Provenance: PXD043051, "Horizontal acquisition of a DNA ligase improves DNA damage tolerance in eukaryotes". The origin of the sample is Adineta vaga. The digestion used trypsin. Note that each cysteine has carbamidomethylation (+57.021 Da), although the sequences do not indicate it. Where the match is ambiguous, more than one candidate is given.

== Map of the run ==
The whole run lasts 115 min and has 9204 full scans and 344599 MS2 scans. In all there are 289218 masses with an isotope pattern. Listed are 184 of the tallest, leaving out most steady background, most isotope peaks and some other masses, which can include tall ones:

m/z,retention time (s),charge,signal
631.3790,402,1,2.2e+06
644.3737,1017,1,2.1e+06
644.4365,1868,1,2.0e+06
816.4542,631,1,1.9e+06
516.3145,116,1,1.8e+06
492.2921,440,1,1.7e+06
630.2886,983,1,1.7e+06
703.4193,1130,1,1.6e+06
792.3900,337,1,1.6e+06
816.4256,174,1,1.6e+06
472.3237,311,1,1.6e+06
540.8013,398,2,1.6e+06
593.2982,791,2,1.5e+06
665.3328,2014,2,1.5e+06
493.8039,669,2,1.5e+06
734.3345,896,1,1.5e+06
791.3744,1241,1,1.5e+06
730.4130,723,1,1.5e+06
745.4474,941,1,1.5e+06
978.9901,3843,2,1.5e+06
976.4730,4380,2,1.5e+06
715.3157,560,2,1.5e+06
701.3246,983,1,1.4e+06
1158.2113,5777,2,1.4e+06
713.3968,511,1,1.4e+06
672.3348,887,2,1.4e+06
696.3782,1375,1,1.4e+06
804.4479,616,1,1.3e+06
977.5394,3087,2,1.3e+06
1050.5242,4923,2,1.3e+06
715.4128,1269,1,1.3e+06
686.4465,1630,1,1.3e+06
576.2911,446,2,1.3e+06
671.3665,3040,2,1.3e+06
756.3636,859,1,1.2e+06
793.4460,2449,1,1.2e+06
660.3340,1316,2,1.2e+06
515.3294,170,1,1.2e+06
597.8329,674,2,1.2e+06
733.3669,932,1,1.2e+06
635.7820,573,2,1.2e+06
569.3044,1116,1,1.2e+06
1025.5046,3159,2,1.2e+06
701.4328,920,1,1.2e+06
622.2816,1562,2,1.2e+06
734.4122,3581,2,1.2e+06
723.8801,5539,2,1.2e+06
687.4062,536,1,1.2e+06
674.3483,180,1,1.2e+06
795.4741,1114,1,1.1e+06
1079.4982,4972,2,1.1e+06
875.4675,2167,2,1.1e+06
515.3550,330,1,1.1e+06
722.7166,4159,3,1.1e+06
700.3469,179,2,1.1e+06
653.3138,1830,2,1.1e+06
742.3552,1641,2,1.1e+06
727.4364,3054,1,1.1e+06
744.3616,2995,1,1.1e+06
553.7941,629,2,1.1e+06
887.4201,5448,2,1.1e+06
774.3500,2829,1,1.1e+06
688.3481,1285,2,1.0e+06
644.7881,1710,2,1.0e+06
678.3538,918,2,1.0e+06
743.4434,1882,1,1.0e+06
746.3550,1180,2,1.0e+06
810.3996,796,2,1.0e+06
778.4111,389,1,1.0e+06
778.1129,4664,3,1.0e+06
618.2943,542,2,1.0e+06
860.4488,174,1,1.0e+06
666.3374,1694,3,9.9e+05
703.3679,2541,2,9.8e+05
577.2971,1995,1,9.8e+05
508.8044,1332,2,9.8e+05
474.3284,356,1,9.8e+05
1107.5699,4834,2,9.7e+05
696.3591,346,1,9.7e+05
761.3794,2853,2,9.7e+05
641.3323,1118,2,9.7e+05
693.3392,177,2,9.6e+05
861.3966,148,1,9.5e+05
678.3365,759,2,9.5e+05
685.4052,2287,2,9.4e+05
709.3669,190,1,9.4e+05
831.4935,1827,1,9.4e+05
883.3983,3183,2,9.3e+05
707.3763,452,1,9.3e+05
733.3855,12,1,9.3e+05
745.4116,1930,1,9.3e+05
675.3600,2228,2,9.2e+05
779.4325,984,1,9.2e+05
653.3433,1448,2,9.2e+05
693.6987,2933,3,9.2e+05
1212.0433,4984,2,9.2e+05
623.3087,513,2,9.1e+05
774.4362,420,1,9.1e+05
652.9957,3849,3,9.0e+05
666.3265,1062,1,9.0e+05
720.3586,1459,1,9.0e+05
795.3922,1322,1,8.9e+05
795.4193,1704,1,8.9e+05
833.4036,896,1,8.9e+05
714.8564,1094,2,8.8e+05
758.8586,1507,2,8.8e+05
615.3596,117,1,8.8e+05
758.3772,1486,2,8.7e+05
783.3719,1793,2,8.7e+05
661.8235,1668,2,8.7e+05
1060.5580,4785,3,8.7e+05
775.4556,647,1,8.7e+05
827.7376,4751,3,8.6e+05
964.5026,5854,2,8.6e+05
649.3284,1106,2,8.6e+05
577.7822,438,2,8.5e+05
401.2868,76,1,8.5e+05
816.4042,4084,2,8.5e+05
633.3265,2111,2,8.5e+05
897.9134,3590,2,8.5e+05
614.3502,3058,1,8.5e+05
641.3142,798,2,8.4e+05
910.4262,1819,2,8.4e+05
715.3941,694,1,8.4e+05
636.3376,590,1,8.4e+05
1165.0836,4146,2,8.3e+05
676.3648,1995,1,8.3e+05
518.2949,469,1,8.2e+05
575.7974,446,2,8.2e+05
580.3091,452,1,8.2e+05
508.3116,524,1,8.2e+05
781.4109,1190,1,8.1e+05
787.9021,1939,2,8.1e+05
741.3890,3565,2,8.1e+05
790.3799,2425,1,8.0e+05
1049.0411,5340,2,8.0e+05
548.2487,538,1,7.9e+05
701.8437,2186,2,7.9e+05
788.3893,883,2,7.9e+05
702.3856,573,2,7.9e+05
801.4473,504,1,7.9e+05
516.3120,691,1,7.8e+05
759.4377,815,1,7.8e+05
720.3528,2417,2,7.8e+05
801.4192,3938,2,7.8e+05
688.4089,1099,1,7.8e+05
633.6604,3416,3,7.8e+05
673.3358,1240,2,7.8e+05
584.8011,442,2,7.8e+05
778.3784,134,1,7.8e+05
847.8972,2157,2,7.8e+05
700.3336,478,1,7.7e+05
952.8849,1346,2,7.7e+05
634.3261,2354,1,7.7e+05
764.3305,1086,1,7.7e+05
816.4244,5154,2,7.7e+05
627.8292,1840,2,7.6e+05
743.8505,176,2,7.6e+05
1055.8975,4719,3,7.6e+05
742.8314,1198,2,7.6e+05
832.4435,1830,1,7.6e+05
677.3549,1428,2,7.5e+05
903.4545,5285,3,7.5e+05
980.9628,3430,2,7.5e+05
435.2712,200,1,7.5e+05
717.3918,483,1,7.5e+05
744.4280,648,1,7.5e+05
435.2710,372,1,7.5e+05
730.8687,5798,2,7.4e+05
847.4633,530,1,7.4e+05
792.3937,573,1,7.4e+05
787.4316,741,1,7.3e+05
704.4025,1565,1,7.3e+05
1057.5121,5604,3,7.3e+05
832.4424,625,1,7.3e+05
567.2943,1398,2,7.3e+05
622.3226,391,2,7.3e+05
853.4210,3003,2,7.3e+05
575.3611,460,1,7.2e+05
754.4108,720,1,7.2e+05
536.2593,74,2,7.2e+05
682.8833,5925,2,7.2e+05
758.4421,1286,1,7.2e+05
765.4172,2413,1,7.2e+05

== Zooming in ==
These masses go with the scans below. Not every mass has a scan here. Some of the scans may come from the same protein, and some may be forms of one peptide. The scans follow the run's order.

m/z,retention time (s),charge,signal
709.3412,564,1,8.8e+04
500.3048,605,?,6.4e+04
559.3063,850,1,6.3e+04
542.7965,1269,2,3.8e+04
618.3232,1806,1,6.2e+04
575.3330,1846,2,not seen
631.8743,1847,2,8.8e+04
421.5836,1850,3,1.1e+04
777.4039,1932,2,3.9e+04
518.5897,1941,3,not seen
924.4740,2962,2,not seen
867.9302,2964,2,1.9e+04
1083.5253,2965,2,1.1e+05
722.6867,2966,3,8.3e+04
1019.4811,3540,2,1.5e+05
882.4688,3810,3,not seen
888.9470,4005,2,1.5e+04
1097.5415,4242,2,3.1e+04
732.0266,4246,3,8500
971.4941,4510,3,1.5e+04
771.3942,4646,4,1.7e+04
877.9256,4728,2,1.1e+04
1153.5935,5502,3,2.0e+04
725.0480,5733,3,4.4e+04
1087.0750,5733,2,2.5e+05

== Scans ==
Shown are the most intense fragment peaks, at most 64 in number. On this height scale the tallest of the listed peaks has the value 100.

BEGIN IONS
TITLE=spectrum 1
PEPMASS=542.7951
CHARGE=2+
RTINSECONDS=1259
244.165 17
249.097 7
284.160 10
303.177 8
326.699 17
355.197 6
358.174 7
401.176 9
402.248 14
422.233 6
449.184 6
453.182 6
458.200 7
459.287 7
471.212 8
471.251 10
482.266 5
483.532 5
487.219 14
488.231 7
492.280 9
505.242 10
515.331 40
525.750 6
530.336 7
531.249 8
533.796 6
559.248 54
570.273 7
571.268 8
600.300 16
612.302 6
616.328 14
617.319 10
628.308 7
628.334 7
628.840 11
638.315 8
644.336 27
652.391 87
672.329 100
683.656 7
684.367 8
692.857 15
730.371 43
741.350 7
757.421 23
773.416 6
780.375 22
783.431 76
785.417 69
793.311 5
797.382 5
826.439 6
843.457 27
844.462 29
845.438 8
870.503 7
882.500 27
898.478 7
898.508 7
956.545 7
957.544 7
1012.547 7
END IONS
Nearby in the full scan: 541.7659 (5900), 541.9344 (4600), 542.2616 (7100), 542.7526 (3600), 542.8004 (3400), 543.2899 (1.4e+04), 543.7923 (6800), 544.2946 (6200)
Fragment annotation: {"y2": 303.177, "y3": 402.248, "y4": 515.331, "y5": 652.391, "y5++": 326.699, "y6": 783.431, "y7": 882.500, "y8++": 492.280, "b5": 570.273, "b3-H2O": 284.160, "precursor-H2O++": 533.796}
Best candidate: TTVMHLVQR [0.90]
Protein: Ubiquitin-like domain-containing protein (EDS130_LOCUS22194, A0A815N6I2, Adineta ricciae)
Probably co-isolated: REDGTLIINKDEPK [z=3] - y2 244.165, b3 401.176, b4 458.200, b5 559.248, y5 616.328, b6 672.329, y6 730.371, b7 785.417, y7 843.457, b8 898.508, y8 956.545, b9 1012.547

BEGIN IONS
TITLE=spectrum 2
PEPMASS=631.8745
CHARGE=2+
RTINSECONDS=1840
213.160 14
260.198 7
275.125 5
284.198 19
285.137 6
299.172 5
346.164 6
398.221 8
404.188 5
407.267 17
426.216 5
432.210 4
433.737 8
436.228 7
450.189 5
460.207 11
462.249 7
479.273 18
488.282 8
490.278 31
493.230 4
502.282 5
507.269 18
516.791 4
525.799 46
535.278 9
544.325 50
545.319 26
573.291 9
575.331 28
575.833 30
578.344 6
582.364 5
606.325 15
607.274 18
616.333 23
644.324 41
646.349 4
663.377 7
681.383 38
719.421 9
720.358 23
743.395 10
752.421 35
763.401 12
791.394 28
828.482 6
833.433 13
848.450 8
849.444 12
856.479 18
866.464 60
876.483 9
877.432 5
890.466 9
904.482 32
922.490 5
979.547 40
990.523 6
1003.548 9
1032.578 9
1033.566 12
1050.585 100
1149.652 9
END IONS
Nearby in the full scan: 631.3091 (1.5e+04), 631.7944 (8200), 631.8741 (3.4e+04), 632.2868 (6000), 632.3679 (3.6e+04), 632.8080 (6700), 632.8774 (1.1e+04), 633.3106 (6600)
Fragment annotation: {"y2": 260.198, "y3": 407.267, "y4": 544.325, "y5": 681.383, "y6": 752.421, "y7": 866.464, "y7++": 433.737, "y8": 979.547, "y8++": 490.278, "y9": 1050.585, "y9++": 525.799, "y10": 1149.652, "y10++": 575.331, "b2": 213.160, "b3": 284.198, "b6": 582.364, "b7": 719.421, "b8": 856.479, "b9": 1003.548, "b9++": 502.282, "y7-NH3": 849.444, "y9-NH3": 1033.566, "a8": 828.482, "internal HH": 275.125, "internal HF": 285.137, "internal ALN": 299.172, "internal AHH": 346.164, "internal HFL": 398.221, "internal LNAH": 436.228, "internal NAHH": 460.207, "internal AHHF": 493.230, "internal HHFL": 535.278, "y10++ iso1": 575.833}
Best candidate: IVALNAHHFLK [0.99]
Protein: rRNA 2'-O-methyltransferase fibrillarin (EDS130_LOCUS13119, A0A814E922, Adineta ricciae)

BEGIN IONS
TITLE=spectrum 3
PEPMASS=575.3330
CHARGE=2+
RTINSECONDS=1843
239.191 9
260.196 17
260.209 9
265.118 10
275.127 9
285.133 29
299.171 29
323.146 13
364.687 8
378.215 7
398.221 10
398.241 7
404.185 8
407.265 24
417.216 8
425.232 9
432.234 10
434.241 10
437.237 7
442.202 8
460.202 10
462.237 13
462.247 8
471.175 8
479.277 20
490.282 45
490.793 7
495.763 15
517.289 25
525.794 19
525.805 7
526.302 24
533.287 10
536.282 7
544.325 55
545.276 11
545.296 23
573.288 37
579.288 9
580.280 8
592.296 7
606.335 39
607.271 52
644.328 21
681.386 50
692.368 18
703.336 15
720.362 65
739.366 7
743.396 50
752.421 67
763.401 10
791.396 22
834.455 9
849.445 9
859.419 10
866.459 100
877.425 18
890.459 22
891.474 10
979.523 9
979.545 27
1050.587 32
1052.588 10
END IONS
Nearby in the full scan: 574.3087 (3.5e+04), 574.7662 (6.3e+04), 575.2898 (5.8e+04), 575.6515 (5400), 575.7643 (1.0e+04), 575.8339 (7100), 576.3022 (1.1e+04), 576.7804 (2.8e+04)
Relative to scan 2, the neutral mass is about 113.08 Da lighter. Shared peaks include scan 2's y4, y5, y6, y7, y8, y8++, y9 and y9++. Moved by the same mass: that scan's b7 to 606.335 (b6 here), b8 to 743.396 (b7 here), b9 to 890.459 (b8 here).
Fragment annotation: {"y2": 260.196, "y3": 407.265, "y4": 544.325, "y5": 681.386, "y6": 752.421, "y7": 866.459, "y8": 979.545, "y8++": 490.282, "y9": 1050.587, "y9++": 525.794, "b4": 398.241, "b6": 606.335, "b7": 743.396, "b8": 890.459, "y7-NH3": 849.445, "y9-NH3++": 517.289, "internal HH": 275.127, "internal HF": 285.133, "internal ALN": 299.171, "internal NAH": 323.146, "internal HFL": 398.221, "internal NAHH": 460.202}
Best candidate: VALNAHHFLK [0.99]
Protein: rRNA 2'-O-methyltransferase fibrillarin (EDS130_LOCUS13119, A0A814E922, Adineta ricciae)

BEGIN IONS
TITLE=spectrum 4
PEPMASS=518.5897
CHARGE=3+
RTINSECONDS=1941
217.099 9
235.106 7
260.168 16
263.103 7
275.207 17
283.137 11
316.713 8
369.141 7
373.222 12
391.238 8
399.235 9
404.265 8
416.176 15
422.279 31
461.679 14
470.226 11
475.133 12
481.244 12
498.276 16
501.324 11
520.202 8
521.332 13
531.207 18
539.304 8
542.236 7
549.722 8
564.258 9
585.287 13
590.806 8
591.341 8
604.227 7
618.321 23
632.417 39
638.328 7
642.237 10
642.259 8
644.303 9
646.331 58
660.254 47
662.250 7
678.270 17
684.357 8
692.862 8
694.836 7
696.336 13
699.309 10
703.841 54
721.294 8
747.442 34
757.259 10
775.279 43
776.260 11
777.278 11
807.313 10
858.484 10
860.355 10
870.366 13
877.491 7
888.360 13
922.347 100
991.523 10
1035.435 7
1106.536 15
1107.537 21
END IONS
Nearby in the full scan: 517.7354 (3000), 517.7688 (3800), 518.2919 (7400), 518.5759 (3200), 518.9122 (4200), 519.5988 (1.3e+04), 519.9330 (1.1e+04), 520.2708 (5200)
Fragment annotation: {"y2": 275.207, "y3": 422.279, "y4++": 260.168, "y5": 632.417, "y5++": 316.713, "y6": 747.442, "y8": 991.523, "y9": 1106.536, "y11++": 646.331, "y12++": 703.841, "b2": 263.103, "b6": 678.270, "b7": 807.313, "b8": 922.347, "b8++": 461.679, "b9": 1035.435, "y3-H2O": 404.265, "y7-H2O": 858.484, "y12-H2O++": 694.836, "b6-H2O": 660.254, "a2": 235.106, "internal PFK": 373.222, "internal DGKD": 416.176, "internal DDED": 475.133, "y9 iso1": 1107.537}
Best candidate: FDGKDDEDLPFKK [0.99]
Protein: Adapter molecule Crk (EDS130_LOCUS7775, A0A813WMQ6, Adineta ricciae)

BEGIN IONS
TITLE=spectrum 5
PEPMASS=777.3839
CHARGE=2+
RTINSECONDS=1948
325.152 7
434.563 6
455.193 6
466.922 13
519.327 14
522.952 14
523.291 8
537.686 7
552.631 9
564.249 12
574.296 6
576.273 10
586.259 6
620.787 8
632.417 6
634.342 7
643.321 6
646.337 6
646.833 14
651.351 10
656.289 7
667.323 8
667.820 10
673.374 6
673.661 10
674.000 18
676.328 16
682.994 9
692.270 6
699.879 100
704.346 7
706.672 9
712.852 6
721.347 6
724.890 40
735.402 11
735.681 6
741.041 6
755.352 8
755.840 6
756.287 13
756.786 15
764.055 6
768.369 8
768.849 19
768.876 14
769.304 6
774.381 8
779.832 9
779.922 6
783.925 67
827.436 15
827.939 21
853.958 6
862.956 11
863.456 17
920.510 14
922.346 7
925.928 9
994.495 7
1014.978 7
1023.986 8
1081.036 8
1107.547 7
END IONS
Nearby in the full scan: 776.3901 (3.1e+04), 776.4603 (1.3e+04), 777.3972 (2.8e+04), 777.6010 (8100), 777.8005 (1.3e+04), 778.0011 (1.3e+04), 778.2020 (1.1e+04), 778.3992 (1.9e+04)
Same neutral mass as scan 4, in a different charge state and at about the same time. Recurring here: scan 4's b8, y5 and y11++.
Fragment annotation: {"y4": 519.327, "y5": 632.417, "y11++": 646.337, "b8": 922.346, "precursor-H2O++": 768.369, "precursor-NH3++": 768.876}
Best candidate: FDGKDDEDLPFKK [0.90]
Protein: Adapter molecule Crk (EDS130_LOCUS7775, A0A813WMQ6, Adineta ricciae)

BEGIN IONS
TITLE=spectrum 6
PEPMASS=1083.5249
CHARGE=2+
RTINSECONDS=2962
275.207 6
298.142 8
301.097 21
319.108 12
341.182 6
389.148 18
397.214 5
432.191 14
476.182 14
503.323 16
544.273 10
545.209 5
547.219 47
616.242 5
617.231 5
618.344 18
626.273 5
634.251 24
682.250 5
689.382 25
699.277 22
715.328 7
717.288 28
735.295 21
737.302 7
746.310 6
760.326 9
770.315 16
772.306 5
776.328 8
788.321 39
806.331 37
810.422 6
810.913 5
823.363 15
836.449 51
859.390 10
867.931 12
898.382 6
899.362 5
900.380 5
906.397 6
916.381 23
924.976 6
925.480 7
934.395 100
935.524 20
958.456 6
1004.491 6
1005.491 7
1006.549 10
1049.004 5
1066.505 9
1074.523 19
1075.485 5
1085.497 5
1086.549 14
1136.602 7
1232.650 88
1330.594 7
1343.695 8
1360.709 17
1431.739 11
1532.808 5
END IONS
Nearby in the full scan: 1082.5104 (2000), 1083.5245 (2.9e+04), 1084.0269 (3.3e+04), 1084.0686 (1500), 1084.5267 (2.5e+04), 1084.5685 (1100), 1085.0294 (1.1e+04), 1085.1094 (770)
Fragment annotation: {"y2": 275.207, "y4": 503.323, "y5": 618.344, "y6": 689.382, "y7": 836.449, "y8": 935.524, "y9": 1006.549, "y11": 1232.650, "y12": 1360.709, "y13": 1431.739, "y14": 1532.808, "y15++": 810.422, "y16++": 867.931, "y18++": 1004.491, "b3": 319.108, "b4": 432.191, "b5": 547.219, "b6": 634.251, "b7": 735.295, "b8": 806.331, "b9": 934.395, "b13": 1330.594, "y12-NH3": 1343.695, "b3-H2O": 301.097, "b6-H2O": 616.242, "b7-H2O": 717.288, "b8-H2O": 788.321, "b9-H2O": 916.381, "a9": 906.397, "precursor-H2O++": 1074.523, "internal PEA": 298.142, "internal CID": 389.148, "internal SCID": 476.182, "internal PEAVF": 544.273}
Best candidate: ASCIDSTAQPEAVFADEVKK [0.99]
Protein: rRNA 2'-O-methyltransferase fibrillarin (EDS130_LOCUS13119, A0A814E922, Adineta ricciae)

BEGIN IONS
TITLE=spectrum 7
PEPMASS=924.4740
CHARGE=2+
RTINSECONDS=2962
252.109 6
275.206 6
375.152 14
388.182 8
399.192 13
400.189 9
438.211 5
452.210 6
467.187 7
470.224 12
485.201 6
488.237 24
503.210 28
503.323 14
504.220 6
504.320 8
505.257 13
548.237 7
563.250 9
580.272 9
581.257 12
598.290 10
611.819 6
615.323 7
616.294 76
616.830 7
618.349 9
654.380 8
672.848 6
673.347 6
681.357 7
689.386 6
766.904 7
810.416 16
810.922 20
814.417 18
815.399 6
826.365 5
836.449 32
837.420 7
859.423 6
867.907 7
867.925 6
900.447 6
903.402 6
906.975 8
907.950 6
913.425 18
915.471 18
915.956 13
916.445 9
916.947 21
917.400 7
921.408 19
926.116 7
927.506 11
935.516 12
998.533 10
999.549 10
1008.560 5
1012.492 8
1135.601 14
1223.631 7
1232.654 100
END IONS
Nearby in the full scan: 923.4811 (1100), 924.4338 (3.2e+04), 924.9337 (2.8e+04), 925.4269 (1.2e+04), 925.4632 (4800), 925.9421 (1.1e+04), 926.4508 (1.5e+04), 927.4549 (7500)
Relative to scan 6, the neutral mass is about 318.10 Da lighter. Shared peaks include scan 6's y4, y5, y6, y7, y8, y11, y15++ and y16++. Shifted by that mass: scan 6's b8 to 488.237 (b5 here), b9 to 616.294 (b6 here), b13 to 1012.492 (b10 here).
Fragment annotation: {"y2": 275.206, "y4": 503.323, "y5": 618.349, "y6": 689.386, "y7": 836.449, "y8": 935.516, "y10": 1135.601, "y11": 1232.654, "y11++": 616.830, "y14++": 766.904, "y15++": 810.416, "y16++": 867.925, "b5": 488.237, "b6": 616.294, "b9": 913.425, "b10": 1012.492, "y16-NH3++": 859.423, "b4-H2O": 399.192, "b5-H2O": 470.224, "b6-H2O": 598.290, "precursor-H2O++": 915.471, "precursor-NH3++": 915.956, "internal DSTA": 375.152, "internal STAQ": 388.182, "y15++ iso1": 810.922}
Best candidate: IDSTAQPEAVFADEVKK [0.99]
Protein: rRNA 2'-O-methyltransferase fibrillarin (EDS130_LOCUS13119, A0A814E922, Adineta ricciae)

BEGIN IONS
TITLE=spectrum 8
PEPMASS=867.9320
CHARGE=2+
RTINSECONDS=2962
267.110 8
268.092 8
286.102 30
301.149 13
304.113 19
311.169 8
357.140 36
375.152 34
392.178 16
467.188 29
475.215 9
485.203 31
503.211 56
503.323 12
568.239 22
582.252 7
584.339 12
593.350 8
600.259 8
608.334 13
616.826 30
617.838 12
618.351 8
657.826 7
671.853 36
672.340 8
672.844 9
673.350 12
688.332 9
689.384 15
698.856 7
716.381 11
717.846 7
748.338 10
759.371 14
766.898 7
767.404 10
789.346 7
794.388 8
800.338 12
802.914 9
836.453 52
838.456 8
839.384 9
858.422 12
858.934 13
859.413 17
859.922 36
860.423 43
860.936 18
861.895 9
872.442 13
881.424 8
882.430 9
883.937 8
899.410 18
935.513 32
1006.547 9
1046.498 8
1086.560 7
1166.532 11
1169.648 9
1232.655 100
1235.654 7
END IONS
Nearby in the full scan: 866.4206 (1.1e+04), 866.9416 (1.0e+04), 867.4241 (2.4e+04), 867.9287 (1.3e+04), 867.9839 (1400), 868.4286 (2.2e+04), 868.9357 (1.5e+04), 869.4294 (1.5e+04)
Relative to scan 7, this peptide measures about 113.08 Da lighter. The peaks in common include scan 7's y4, y5, y6, y7, y8, y11, y11++ and y14++. Shifted by that mass: that scan's b5 to 375.152 (b4 here), b6 to 503.211 (b5 here), b9 to 800.338 (b8 here), b10 to 899.410 (b9 here).
Fragment annotation: {"y4": 503.323, "y5": 618.351, "y6": 689.384, "y7": 836.453, "y8": 935.513, "y9": 1006.547, "y11": 1232.655, "y11++": 616.826, "y13++": 716.381, "y14++": 766.898, "b3": 304.113, "b4": 375.152, "b5": 503.211, "b6": 600.259, "b8": 800.338, "b9": 899.410, "b10": 1046.498, "y12-H2O++": 671.853, "y12-NH3++": 672.340, "b3-H2O": 286.102, "b4-H2O": 357.140, "b5-H2O": 485.203, "b6-H2O": 582.252, "a5": 475.215, "precursor-H2O++": 858.934, "precursor-NH3++": 859.413, "internal TAQ": 301.149, "y12-NH3++ iso1": 672.844, "y12-NH3++ iso2": 673.350, "y14++ iso1": 767.404}
Best candidate: DSTAQPEAVFADEVKK [0.99]
Protein: rRNA 2'-O-methyltransferase fibrillarin (EDS130_LOCUS13119, A0A814E922, Adineta ricciae)

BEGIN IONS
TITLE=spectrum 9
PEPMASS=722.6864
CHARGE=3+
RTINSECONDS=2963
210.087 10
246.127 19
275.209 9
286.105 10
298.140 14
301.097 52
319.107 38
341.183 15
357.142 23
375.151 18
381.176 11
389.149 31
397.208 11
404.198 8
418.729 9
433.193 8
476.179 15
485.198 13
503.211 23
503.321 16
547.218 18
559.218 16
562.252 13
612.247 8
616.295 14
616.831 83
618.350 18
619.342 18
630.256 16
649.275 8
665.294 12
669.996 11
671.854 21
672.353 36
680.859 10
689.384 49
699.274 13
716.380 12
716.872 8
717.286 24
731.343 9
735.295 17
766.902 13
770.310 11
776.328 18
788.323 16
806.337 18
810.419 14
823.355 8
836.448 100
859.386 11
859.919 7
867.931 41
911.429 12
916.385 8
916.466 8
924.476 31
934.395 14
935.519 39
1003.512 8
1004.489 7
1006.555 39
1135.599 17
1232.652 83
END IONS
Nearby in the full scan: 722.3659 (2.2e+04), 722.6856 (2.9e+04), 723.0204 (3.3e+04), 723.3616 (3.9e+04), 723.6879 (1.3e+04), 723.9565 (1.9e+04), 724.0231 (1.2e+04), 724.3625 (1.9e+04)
The same neutral mass as scan 6, in a different charge state and at about the same time. Shared peaks include scan 6's y6, y7, y8, y9, y11, y15++, y16++ and y18++.
Fragment annotation: {"y2": 275.209, "y4": 503.321, "y5": 618.350, "y6": 689.384, "y7": 836.448, "y7++": 418.729, "y8": 935.519, "y9": 1006.555, "y10": 1135.599, "y11": 1232.652, "y11++": 616.831, "y12++": 680.859, "y13++": 716.380, "y14++": 766.902, "y15++": 810.419, "y16++": 867.931, "y17++": 924.476, "y18++": 1004.489, "y18+++": 669.996, "b3": 319.107, "b5": 547.218, "b7": 735.295, "b8": 806.337, "b9": 934.395, "y6-NH3": 672.353, "y12-H2O++": 671.854, "b3-H2O": 301.097, "b7-H2O": 717.286, "b8-H2O": 788.323, "b9-H2O": 916.385, "internal PEA": 298.140, "internal DSTA": 375.151, "internal CID": 389.149, "internal PEAV": 397.208, "internal SCID": 476.179}
Best candidate: ASCIDSTAQPEAVFADEVKK [0.99]
Protein: rRNA 2'-O-methyltransferase fibrillarin (EDS130_LOCUS13119, A0A814E922, Adineta ricciae)

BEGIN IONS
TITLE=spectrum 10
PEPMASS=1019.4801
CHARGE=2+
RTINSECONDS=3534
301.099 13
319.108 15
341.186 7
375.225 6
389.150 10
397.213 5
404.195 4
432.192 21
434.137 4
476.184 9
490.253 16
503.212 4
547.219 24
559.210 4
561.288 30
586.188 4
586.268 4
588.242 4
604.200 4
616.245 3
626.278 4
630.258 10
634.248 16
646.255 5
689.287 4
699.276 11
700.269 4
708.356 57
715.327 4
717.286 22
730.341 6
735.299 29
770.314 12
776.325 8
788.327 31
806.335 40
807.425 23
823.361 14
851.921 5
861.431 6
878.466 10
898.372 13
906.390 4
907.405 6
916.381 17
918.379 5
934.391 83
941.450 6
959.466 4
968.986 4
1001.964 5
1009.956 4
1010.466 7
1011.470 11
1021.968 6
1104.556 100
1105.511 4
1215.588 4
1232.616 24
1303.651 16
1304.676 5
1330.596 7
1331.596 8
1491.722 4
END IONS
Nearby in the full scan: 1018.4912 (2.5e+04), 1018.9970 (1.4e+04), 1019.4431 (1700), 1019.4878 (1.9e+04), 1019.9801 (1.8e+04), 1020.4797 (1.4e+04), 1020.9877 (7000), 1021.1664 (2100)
Compared with scan 6, this peptide measures about 128.09 Da lighter. The peaks in common include that scan's b3, b4, b5, b6, b7, b8, b9 and b13. Shifted by that mass: that scan's y4 to 375.225 (y3 here), y5 to 490.253 (y4 here), y6 to 561.288 (y5 here), y7 to 708.356 (y6 here), y8 to 807.425 (y7 here).
Fragment annotation: {"y3": 375.225, "y4": 490.253, "y5": 561.288, "y6": 708.356, "y7": 807.425, "y8": 878.466, "y10": 1104.556, "y11": 1232.616, "y12": 1303.651, "y14": 1491.722, "b3": 319.108, "b4": 432.192, "b5": 547.219, "b6": 634.248, "b7": 735.299, "b8": 806.335, "b9": 934.391, "b13": 1330.596, "y8-NH3": 861.431, "y11-NH3": 1215.588, "y16-NH3++": 851.921, "b3-H2O": 301.099, "b6-H2O": 616.245, "b7-H2O": 717.286, "b8-H2O": 788.327, "b9-H2O": 916.381, "a4": 404.195, "precursor-H2O++": 1010.466, "internal CID": 389.150, "internal SCID": 476.184, "b13 iso1": 1331.596}
Best candidate: ASCIDSTAQPEAVFADEVK [0.99]
Protein: rRNA 2'-O-methyltransferase fibrillarin (EDS130_LOCUS13119, A0A814E922, Adineta ricciae)

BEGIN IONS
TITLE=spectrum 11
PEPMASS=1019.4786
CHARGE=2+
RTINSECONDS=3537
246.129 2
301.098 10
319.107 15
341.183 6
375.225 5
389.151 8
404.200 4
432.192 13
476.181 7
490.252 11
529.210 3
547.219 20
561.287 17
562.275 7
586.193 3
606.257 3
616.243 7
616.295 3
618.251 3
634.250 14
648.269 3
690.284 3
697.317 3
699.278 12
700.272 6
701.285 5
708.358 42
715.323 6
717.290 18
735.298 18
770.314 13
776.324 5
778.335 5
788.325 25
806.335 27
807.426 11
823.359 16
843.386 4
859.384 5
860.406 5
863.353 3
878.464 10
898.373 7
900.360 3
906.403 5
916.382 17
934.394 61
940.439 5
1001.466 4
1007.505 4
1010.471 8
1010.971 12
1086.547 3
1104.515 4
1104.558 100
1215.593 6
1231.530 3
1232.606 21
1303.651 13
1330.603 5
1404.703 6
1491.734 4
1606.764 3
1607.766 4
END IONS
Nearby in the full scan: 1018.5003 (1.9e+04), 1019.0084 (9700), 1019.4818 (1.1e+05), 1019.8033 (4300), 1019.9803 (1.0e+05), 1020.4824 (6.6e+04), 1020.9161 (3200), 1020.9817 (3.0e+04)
Same precursor as scan 10 and at about the same time. Recurring here: that scan's y4, y5, y6, y7, y8, y10, y12 and y14.
Fragment annotation: {"y3": 375.225, "y4": 490.252, "y5": 561.287, "y6": 708.358, "y7": 807.426, "y8": 878.464, "y9": 1007.505, "y10": 1104.558, "y12": 1303.651, "y13": 1404.703, "y14": 1491.734, "y15": 1606.764, "y17++": 940.439, "b3": 319.107, "b4": 432.192, "b5": 547.219, "b6": 634.250, "b7": 735.298, "b8": 806.335, "b9": 934.394, "b12": 1231.530, "b13": 1330.603, "y10-H2O": 1086.547, "y11-NH3": 1215.593, "b3-H2O": 301.098, "b5-H2O": 529.210, "b6-H2O": 616.243, "b7-H2O": 717.290, "b8-H2O": 788.325, "b9-H2O": 916.382, "a4": 404.200, "a6": 606.257, "a9": 906.403, "precursor-H2O++": 1010.471, "precursor-NH3++": 1010.971, "internal CID": 389.151, "internal SCID": 476.181, "y15 iso1": 1607.766}
Best candidate: ASCIDSTAQPEAVFADEVK [0.99]
Protein: rRNA 2'-O-methyltransferase fibrillarin (EDS130_LOCUS13119, A0A814E922, Adineta ricciae)

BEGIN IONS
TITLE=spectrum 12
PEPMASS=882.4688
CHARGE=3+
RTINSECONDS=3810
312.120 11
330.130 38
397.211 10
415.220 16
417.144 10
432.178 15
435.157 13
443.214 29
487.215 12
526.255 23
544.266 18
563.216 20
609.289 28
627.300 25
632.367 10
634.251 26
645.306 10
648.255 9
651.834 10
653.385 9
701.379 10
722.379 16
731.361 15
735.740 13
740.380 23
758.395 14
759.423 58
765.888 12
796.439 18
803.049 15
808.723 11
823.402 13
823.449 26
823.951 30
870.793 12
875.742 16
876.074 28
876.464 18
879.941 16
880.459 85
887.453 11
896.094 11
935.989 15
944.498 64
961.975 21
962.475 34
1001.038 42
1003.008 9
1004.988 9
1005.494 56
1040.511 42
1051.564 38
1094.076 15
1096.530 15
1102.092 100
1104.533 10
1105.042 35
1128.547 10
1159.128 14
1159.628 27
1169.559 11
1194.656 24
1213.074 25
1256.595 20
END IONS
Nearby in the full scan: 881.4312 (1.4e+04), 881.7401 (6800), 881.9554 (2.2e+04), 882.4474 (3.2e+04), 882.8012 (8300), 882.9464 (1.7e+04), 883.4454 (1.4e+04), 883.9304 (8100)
Fragment annotation: -
Best candidate: unknown

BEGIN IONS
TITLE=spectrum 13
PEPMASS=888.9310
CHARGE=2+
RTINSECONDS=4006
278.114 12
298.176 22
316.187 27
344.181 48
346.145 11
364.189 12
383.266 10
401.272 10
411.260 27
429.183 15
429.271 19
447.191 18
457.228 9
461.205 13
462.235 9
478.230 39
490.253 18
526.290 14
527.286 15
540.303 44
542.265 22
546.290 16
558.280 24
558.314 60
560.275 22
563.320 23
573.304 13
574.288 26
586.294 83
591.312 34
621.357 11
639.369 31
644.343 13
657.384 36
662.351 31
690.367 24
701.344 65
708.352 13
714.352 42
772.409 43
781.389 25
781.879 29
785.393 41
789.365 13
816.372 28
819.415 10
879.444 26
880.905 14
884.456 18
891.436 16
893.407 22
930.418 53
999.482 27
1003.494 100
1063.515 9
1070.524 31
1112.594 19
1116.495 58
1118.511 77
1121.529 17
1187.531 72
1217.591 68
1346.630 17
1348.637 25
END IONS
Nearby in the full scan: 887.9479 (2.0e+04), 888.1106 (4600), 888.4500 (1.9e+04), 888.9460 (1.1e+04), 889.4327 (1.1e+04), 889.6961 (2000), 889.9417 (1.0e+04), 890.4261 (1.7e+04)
Fragment annotation: {"y5": 586.294, "y6": 714.352, "y7": 785.393, "y8": 884.456, "y9": 999.482, "y10": 1070.524, "y11": 1217.591, "b3": 346.145, "b4": 447.191, "b5": 560.275, "b8": 893.407, "b10": 1063.515, "b4-H2O": 429.183, "b5-H2O": 542.265}
Best candidate: MVDTIFADVAQPDQAR [0.99]
Protein: rRNA 2'-O-methyltransferase fibrillarin (EDS130_LOCUS13119, A0A814E922, Adineta ricciae)

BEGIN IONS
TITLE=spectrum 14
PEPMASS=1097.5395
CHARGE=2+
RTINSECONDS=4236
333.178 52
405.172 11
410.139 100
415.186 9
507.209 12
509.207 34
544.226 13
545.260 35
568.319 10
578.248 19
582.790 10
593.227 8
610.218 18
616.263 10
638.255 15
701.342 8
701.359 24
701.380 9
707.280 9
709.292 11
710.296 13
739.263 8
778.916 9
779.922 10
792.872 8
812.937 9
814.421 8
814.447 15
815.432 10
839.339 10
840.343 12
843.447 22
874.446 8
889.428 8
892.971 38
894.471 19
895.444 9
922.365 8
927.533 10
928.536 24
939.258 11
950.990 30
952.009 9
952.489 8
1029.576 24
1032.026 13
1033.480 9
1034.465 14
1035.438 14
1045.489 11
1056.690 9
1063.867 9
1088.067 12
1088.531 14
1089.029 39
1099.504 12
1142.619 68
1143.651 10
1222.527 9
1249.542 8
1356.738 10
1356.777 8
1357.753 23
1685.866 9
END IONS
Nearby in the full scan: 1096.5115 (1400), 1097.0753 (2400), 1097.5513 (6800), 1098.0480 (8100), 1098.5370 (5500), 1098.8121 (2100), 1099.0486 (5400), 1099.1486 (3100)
Fragment annotation: {"y3": 333.178, "y5": 545.260, "y6": 701.359, "y7": 814.447, "y8": 927.533, "y10": 1142.619, "y12": 1356.738, "y14++": 778.916, "y15": 1685.866, "y15++": 843.447, "y16++": 892.971, "y18++": 1032.026, "b3": 410.139, "b4": 509.207, "b5": 638.255, "b6": 709.292, "b9-H2O": 1034.465, "b11-H2O": 1249.542, "precursor-H2O++": 1088.531, "precursor-NH3++": 1089.029, "internal DVEA": 415.186, "internal YDVE": 507.209}
Best candidate: MYDVEAETINTLIRPDGEK [0.75]

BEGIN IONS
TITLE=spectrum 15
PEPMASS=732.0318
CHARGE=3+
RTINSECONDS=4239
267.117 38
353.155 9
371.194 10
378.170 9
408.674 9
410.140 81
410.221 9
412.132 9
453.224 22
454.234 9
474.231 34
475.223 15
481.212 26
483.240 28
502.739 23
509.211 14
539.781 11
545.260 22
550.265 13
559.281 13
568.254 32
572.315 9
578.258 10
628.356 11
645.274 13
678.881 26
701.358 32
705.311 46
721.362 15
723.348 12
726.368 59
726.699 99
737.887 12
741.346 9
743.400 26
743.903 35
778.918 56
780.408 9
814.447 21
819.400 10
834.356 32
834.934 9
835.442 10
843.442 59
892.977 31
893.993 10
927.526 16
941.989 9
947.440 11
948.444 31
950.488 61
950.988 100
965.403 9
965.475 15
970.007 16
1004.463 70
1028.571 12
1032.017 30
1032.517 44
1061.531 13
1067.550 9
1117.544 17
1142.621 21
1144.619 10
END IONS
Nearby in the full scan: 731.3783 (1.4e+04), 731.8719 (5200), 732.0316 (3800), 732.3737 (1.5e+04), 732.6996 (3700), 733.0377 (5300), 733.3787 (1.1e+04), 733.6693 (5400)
Fragment annotation: {"y5": 545.260, "y6": 701.358, "y7": 814.447, "y8": 927.526, "y9": 1028.571, "y10": 1142.621, "y11++": 628.356, "y12++": 678.881, "y13++": 743.400, "y14++": 778.918, "y15++": 843.442, "y16++": 892.977, "y17++": 950.488, "y18++": 1032.017, "b3": 410.140, "b4": 509.211, "y15-NH3++": 834.934, "a2": 267.117, "a4": 481.212, "y13++ iso1": 743.903, "y15-NH3++ iso1": 835.442, "y17++ iso1": 950.988, "y18++ iso1": 1032.517}
Best candidate: MYDVEAETINTLIRPDGEK [0.75]

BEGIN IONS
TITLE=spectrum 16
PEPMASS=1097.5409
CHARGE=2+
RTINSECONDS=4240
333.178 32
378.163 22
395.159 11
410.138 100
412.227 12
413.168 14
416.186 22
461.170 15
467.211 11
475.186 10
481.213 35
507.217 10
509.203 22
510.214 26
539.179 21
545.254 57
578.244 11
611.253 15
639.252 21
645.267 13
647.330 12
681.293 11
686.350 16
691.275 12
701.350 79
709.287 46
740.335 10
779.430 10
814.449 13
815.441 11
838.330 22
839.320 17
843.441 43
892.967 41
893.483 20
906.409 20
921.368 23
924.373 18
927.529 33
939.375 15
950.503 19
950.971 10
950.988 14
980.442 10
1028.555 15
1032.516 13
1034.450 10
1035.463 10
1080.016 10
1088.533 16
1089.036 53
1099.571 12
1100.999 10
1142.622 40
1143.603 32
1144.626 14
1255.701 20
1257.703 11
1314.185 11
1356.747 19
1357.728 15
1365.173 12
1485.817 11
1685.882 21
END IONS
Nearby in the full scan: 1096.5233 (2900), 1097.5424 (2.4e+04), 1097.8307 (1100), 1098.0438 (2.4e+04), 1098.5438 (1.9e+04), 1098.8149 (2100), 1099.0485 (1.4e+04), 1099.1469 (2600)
Fragment annotation: {"y3": 333.178, "y5": 545.254, "y6": 701.350, "y7": 814.449, "y8": 927.529, "y9": 1028.555, "y10": 1142.622, "y11": 1255.701, "y12": 1356.747, "y13": 1485.817, "y15": 1685.882, "y15++": 843.441, "y16++": 892.967, "y17++": 950.503, "b3": 410.138, "b4": 509.203, "b6": 709.287, "b7": 838.330, "b8": 939.375, "b6-H2O": 691.275, "b8-H2O": 921.368, "b9-H2O": 1034.450, "b17-H2O++": 950.971, "a4": 481.213, "a6": 681.293, "precursor-H2O++": 1088.533, "precursor-NH3++": 1089.036}
Best candidate: MYDVEAETINTLIRPDGEK [0.75]

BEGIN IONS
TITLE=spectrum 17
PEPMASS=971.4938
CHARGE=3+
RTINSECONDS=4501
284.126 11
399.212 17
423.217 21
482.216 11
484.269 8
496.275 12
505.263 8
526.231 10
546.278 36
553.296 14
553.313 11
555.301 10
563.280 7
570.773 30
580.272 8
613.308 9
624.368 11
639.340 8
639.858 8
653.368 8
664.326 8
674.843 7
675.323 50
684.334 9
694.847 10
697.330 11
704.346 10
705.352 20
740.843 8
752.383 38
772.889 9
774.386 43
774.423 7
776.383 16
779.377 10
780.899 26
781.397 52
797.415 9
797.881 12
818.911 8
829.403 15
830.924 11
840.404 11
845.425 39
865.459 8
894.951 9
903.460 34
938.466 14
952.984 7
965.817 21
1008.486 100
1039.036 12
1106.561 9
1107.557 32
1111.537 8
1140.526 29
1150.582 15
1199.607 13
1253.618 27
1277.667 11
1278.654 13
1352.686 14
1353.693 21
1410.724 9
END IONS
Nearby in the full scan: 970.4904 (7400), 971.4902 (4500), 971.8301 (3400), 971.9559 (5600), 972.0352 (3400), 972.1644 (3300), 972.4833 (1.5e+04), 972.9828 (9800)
Fragment annotation: {"y3": 399.212, "y4": 546.278, "y5": 675.323, "y6": 774.386, "y7": 845.425, "y7++": 423.217, "y8": 1008.486, "y9": 1107.557, "y11": 1277.667, "y11++": 639.340, "y13++": 752.383, "y14++": 780.899, "b10": 938.466, "b12": 1140.526, "b12++": 570.773, "b13": 1253.618, "b14": 1352.686, "b15++": 705.352, "b19++": 903.460, "b20++": 952.984, "y12-H2O++": 694.847, "b8-H2O": 684.334, "b19-NH3++": 894.951, "precursor-NH3+++": 965.817, "internal GPE": 284.126, "internal PEGLV": 496.275, "b14 iso1": 1353.693}
Best candidate: AANGTTVSHVSDIVGPEGLVYAVEFSHR [0.90]
Protein: rRNA 2'-O-methyltransferase fibrillarin (EDS130_LOCUS13119, A0A814E922, Adineta ricciae)

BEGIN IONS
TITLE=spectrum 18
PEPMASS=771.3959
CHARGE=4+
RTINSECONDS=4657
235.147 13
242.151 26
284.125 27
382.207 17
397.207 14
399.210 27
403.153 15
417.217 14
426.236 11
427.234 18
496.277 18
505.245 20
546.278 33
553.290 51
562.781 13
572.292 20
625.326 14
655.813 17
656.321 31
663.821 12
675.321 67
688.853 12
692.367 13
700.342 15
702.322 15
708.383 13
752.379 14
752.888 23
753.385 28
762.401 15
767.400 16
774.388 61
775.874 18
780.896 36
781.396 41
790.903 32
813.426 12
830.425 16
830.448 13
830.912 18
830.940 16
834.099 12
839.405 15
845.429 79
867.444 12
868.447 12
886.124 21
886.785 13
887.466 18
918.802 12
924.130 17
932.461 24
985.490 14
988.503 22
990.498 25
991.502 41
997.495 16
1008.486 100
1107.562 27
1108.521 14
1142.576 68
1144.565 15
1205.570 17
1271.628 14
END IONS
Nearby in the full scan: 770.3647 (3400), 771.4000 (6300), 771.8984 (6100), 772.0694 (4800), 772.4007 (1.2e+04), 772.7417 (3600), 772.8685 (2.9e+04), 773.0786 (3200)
Against scan 17, this peptide measures about 170.09 Da heavier. Recurring here: scan 17's y4, y5, y6, y7, y8, y9, y13++ and y14++. Shifted by that mass, divided by the ion's charge: scan 17's b12++ to 655.813 (b14++ here), b19++ to 988.503 (b21++ here).
Fragment annotation: {"y3": 399.210, "y4": 546.278, "y5": 675.321, "y6": 774.388, "y7": 845.429, "y8": 1008.486, "y9": 1107.562, "y13++": 752.379, "y14++": 780.896, "y15++": 830.425, "y25+++": 886.124, "y26+++": 924.130, "y29+++": 990.498, "b3": 242.151, "b5": 427.234, "b14++": 655.813, "b21++": 988.503, "b9-H2O": 767.400, "b11-H2O": 991.502, "b16-H2O++": 752.888, "b16-NH3++": 753.385, "b17-H2O++": 781.396, "internal GPE": 284.125, "internal PEGL": 397.207, "internal PEGLV": 496.277}
Best candidate: LGAANGTTVSHVSDIVGPEGLVYAVEFSHR [0.99]
Protein: rRNA 2'-O-methyltransferase fibrillarin (EDS130_LOCUS13119, A0A814E922, Adineta ricciae)

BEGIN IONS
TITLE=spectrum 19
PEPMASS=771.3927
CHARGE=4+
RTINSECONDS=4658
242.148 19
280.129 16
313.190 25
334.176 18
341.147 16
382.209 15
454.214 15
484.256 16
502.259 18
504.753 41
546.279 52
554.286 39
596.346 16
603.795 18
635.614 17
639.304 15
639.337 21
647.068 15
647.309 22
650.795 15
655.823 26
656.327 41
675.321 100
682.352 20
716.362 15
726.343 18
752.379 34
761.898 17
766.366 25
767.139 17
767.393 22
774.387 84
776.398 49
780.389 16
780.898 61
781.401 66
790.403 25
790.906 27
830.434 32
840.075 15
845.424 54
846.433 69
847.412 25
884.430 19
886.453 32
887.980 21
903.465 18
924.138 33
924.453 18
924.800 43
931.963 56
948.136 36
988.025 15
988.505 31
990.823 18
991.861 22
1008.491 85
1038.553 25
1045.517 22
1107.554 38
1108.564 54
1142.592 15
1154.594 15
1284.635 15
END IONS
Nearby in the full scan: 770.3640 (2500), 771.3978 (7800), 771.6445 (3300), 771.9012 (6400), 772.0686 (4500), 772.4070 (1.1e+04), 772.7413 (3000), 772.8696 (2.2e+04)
Same precursor as scan 18 and at about the same time. Recurring here: that scan's y6, y7, y8, y9, y13++, y14++, y15++ and y26+++.
Fragment annotation: {"y4": 546.279, "y5": 675.321, "y6": 774.387, "y7": 845.424, "y8": 1008.491, "y8++": 504.753, "y9": 1107.554, "y9++": 554.286, "y11++": 639.337, "y13++": 752.379, "y14++": 780.898, "y15++": 830.434, "y26+++": 924.138, "b3": 242.148, "b4": 313.190, "b6": 484.256, "b12": 1108.564, "b14++": 655.823, "b16++": 761.898, "b17++": 790.403, "b19++": 903.465, "b20++": 931.963, "b21++": 988.505, "b9-H2O": 767.393, "b14-NH3++": 647.309, "b17-H2O++": 781.401, "precursor-NH3++++": 767.139, "internal VYA": 334.176, "internal GPEG": 341.147, "b14++ iso1": 656.327, "b17++ iso1": 790.906}
Best candidate: LGAANGTTVSHVSDIVGPEGLVYAVEFSHR [0.99]
Protein: rRNA 2'-O-methyltransferase fibrillarin (EDS130_LOCUS13119, A0A814E922, Adineta ricciae)

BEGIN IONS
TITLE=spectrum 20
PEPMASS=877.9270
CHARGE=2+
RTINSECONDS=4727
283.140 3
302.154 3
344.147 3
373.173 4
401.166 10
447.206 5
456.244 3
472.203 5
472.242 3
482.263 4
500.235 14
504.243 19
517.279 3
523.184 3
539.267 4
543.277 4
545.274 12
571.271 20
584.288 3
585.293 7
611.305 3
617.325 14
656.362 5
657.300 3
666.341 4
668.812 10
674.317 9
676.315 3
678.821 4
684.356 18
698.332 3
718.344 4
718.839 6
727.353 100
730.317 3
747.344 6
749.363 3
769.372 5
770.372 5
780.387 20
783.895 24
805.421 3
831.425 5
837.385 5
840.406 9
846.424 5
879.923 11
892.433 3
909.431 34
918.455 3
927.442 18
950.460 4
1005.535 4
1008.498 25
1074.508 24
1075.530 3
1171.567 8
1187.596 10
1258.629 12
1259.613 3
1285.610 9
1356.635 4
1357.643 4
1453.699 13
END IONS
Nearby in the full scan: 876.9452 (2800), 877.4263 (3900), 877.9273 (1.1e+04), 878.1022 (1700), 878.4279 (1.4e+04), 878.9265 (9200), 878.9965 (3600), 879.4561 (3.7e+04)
Fragment annotation: {"y4": 504.243, "y5": 617.325, "y6": 780.387, "y7": 909.431, "y8": 1008.498, "y9": 1171.567, "y10": 1285.610, "y11": 1356.635, "y11++": 678.821, "y12": 1453.699, "y12++": 727.353, "y13++": 783.895, "b3": 302.154, "b6": 584.288, "b7": 747.344, "b8": 846.424, "y12-H2O++": 718.344, "y12-NH3++": 718.839, "y14-H2O++": 840.406, "b7-NH3": 730.317, "internal PAN": 283.140, "internal PANYV": 545.274, "internal PANYVE": 674.317, "y11 iso1": 1357.643}
Best candidate: GMIPANYVEYIRDDV [0.99]
Protein: a variant or close relative of Adapter molecule Crk (EDS130_LOCUS7775, A0A813WMQ6, Adineta ricciae)

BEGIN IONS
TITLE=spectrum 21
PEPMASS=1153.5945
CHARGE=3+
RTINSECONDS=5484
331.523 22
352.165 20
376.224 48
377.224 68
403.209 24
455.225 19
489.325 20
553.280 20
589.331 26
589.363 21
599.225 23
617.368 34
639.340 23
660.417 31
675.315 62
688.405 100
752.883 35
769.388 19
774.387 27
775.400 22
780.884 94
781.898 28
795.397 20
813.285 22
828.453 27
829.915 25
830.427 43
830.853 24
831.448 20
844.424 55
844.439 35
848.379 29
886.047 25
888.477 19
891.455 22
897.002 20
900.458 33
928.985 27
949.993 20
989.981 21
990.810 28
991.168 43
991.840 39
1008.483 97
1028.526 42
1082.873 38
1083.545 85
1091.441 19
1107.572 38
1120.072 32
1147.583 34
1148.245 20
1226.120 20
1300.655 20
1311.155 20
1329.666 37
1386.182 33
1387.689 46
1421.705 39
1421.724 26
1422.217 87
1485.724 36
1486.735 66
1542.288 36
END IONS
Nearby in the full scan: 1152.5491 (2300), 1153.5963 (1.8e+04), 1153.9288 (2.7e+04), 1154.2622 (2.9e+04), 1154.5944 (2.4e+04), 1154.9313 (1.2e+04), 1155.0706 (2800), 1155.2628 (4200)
Fragment annotation: {"y5": 675.315, "y6": 774.387, "y8": 1008.483, "y9": 1107.572, "y11++": 639.340, "y14++": 780.884, "y15++": 830.427, "y26++": 1386.182, "y27++": 1421.705, "y29++": 1485.724, "y30++": 1542.288, "y31+++": 1082.873, "b3": 376.224, "b6": 617.368, "b7": 688.405, "b18++": 900.458, "b19++": 949.993, "b23++": 1120.072, "b25++": 1226.120, "y13-NH3": 1486.735, "y19-H2O++": 1028.526, "b18-H2O++": 891.455, "precursor-H2O+++": 1147.583, "y27++ iso1": 1422.217}
Best candidate: VLYLGAAN[Deamidated]GTTVSHVSDIVGPEGLVYAVEFSHR [0.30]
Protein: rRNA 2'-O-methyltransferase fibrillarin (EDS130_LOCUS13119, A0A814E922, Adineta ricciae), if the peptide is right

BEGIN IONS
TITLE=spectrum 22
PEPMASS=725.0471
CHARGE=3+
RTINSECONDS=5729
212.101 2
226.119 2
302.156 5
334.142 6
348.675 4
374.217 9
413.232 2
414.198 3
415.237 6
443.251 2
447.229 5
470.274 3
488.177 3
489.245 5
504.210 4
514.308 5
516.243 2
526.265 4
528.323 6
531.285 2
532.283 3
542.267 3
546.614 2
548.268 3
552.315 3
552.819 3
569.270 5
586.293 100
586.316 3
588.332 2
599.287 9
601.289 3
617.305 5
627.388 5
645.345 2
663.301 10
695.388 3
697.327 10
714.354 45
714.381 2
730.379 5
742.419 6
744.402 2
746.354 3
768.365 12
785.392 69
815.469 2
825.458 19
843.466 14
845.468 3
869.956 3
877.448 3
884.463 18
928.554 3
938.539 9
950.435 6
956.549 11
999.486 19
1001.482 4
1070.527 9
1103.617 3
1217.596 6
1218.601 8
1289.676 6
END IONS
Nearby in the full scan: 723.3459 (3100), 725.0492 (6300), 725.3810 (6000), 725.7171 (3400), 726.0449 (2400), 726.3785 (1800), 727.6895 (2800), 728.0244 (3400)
Compared with scan 13, the neutral mass is about 396.27 Da heavier. The peaks in common include scan 13's y5, y6, y7, y8, y9, y10 and y11. Shifted by that mass: that scan's b3 to 742.419 (b7 here), b4 to 843.466 (b8 here), b5 to 956.549 (b9 here), b8 to 1289.676 (b12 here).
Fragment annotation: {"y3": 374.217, "y4": 489.245, "y5": 586.293, "y6": 714.354, "y7": 785.392, "y8": 884.463, "y9": 999.486, "y10": 1070.527, "y11": 1217.596, "b5": 528.323, "b6": 627.388, "b7": 742.419, "b8": 843.466, "b9": 956.549, "b10": 1103.617, "b12": 1289.676, "y5-NH3": 569.270, "y6-NH3": 697.327, "y6-H2O++": 348.675, "y7-NH3": 768.365, "b8-H2O": 825.458, "b9-H2O": 938.539, "a8": 815.469, "a9": 928.554, "internal QP": 226.119, "internal IGM": 302.156, "internal FAD": 334.142, "internal DVAQ": 414.198, "internal LIGM": 415.237, "y11 iso1": 1218.601}
Best candidate: ILIGMVDTIFADVAQPDQAR [0.99]
Protein: rRNA 2'-O-methyltransferase fibrillarin (EDS130_LOCUS13119, A0A814E922, Adineta ricciae)

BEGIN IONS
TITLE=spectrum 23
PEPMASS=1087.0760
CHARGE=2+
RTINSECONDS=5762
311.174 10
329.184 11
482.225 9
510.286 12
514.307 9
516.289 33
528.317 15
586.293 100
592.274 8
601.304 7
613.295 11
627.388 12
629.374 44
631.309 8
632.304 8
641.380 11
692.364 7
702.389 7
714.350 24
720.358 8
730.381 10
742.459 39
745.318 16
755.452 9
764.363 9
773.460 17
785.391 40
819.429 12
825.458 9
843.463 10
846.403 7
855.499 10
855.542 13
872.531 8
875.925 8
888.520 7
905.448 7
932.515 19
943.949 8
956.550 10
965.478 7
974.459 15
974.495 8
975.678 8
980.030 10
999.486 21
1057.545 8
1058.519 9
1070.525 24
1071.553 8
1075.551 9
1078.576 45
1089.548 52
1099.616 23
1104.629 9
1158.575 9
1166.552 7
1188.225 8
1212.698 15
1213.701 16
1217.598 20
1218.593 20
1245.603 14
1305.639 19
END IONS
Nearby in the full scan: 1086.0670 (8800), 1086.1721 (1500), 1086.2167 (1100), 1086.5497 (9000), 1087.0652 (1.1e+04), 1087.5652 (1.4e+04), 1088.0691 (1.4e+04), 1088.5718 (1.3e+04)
Same neutral mass as scan 22, in a different charge state. Shared peaks include that scan's b8, b9, y5, y6, y7, y9, y10 and y11.
Fragment annotation: {"y5": 586.293, "y6": 714.350, "y7": 785.391, "y9": 999.486, "y10": 1070.525, "y11": 1217.598, "b5": 528.317, "b6": 627.388, "b8": 843.463, "b9": 956.550, "y18-NH3++": 965.478, "b8-H2O": 825.458, "y11 iso1": 1218.593}
Best candidate: ILIGMVDTIFADVAQPDQAR [0.90]
Protein: rRNA 2'-O-methyltransferase fibrillarin (EDS130_LOCUS13119, A0A814E922, Adineta ricciae)
Probably co-isolated: QSITSNMSLIDELLLNNIR [z=2] - b3 329.184, y4 516.289, y5 629.374, b6 631.309, y6 742.459, y7 855.542, b10 1075.551, y9 1099.616, y10 1212.698

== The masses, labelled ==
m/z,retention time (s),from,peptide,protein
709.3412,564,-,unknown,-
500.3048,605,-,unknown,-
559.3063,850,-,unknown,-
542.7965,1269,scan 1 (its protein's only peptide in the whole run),TTVMHLVQR,Ubiquitin-like domain-containing protein (A0A815N6I2) (rests on one peptide)
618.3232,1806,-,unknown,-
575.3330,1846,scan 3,VALNAHHFLK,rRNA 2'-O-methyltransferase fibrillarin (A0A814E922)
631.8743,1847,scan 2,IVALNAHHFLK,rRNA 2'-O-methyltransferase fibrillarin (A0A814E922)
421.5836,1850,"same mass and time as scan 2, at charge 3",IVALNAHHFLK,rRNA 2'-O-methyltransferase fibrillarin (A0A814E922)
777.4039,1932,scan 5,FDGKDDEDLPFKK,Adapter molecule Crk (A0A813WMQ6)
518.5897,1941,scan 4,FDGKDDEDLPFKK,Adapter molecule Crk (A0A813WMQ6)
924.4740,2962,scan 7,IDSTAQPEAVFADEVKK,rRNA 2'-O-methyltransferase fibrillarin (A0A814E922)
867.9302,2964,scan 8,DSTAQPEAVFADEVKK,rRNA 2'-O-methyltransferase fibrillarin (A0A814E922)
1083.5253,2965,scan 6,ASCIDSTAQPEAVFADEVKK,rRNA 2'-O-methyltransferase fibrillarin (A0A814E922)
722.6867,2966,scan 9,ASCIDSTAQPEAVFADEVKK,rRNA 2'-O-methyltransferase fibrillarin (A0A814E922)
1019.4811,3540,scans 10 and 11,ASCIDSTAQPEAVFADEVK,rRNA 2'-O-methyltransferase fibrillarin (A0A814E922)
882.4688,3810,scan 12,unknown,-
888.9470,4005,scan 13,MVDTIFADVAQPDQAR,rRNA 2'-O-methyltransferase fibrillarin (A0A814E922)
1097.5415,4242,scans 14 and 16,MYDVEAETINTLIRPDGEK (uncertain),-
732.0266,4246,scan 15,MYDVEAETINTLIRPDGEK (uncertain),-
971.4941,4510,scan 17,AANGTTVSHVSDIVGPEGLVYAVEFSHR,rRNA 2'-O-methyltransferase fibrillarin (A0A814E922)
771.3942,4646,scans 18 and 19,LGAANGTTVSHVSDIVGPEGLVYAVEFSHR,rRNA 2'-O-methyltransferase fibrillarin (A0A814E922)
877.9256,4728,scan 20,GMIPANYVEYIRDDV,a variant or close relative of Adapter molecule Crk (A0A813WMQ6)
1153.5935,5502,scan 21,VLYLGAAN[Deamidated]GTTVSHVSDIVGPEGLVYAVEFSHR (only a guess),"rRNA 2'-O-methyltransferase fibrillarin (A0A814E922), if the peptide is right"
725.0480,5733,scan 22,ILIGMVDTIFADVAQPDQAR,rRNA 2'-O-methyltransferase fibrillarin (A0A814E922)
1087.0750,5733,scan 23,ILIGMVDTIFADVAQPDQAR,rRNA 2'-O-methyltransferase fibrillarin (A0A814E922)

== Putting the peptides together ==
- Scans 2, 3, 6, 7, 8, 9, 10, 11, 13, 17, 18, 19, 22 and 23: 10 peptides of rRNA 2'-O-methyltransferase fibrillarin (EDS130_LOCUS13119, A0A814E922, Adineta ricciae). These scans cover residues 150-179, 209-239 and 250-269 of its 317 residues. Scan 21 may belong here too.
- Scans 4, 5 and 20: 2 peptides of Adapter molecule Crk (EDS130_LOCUS7775, A0A813WMQ6, Adineta ricciae) or of its close relatives.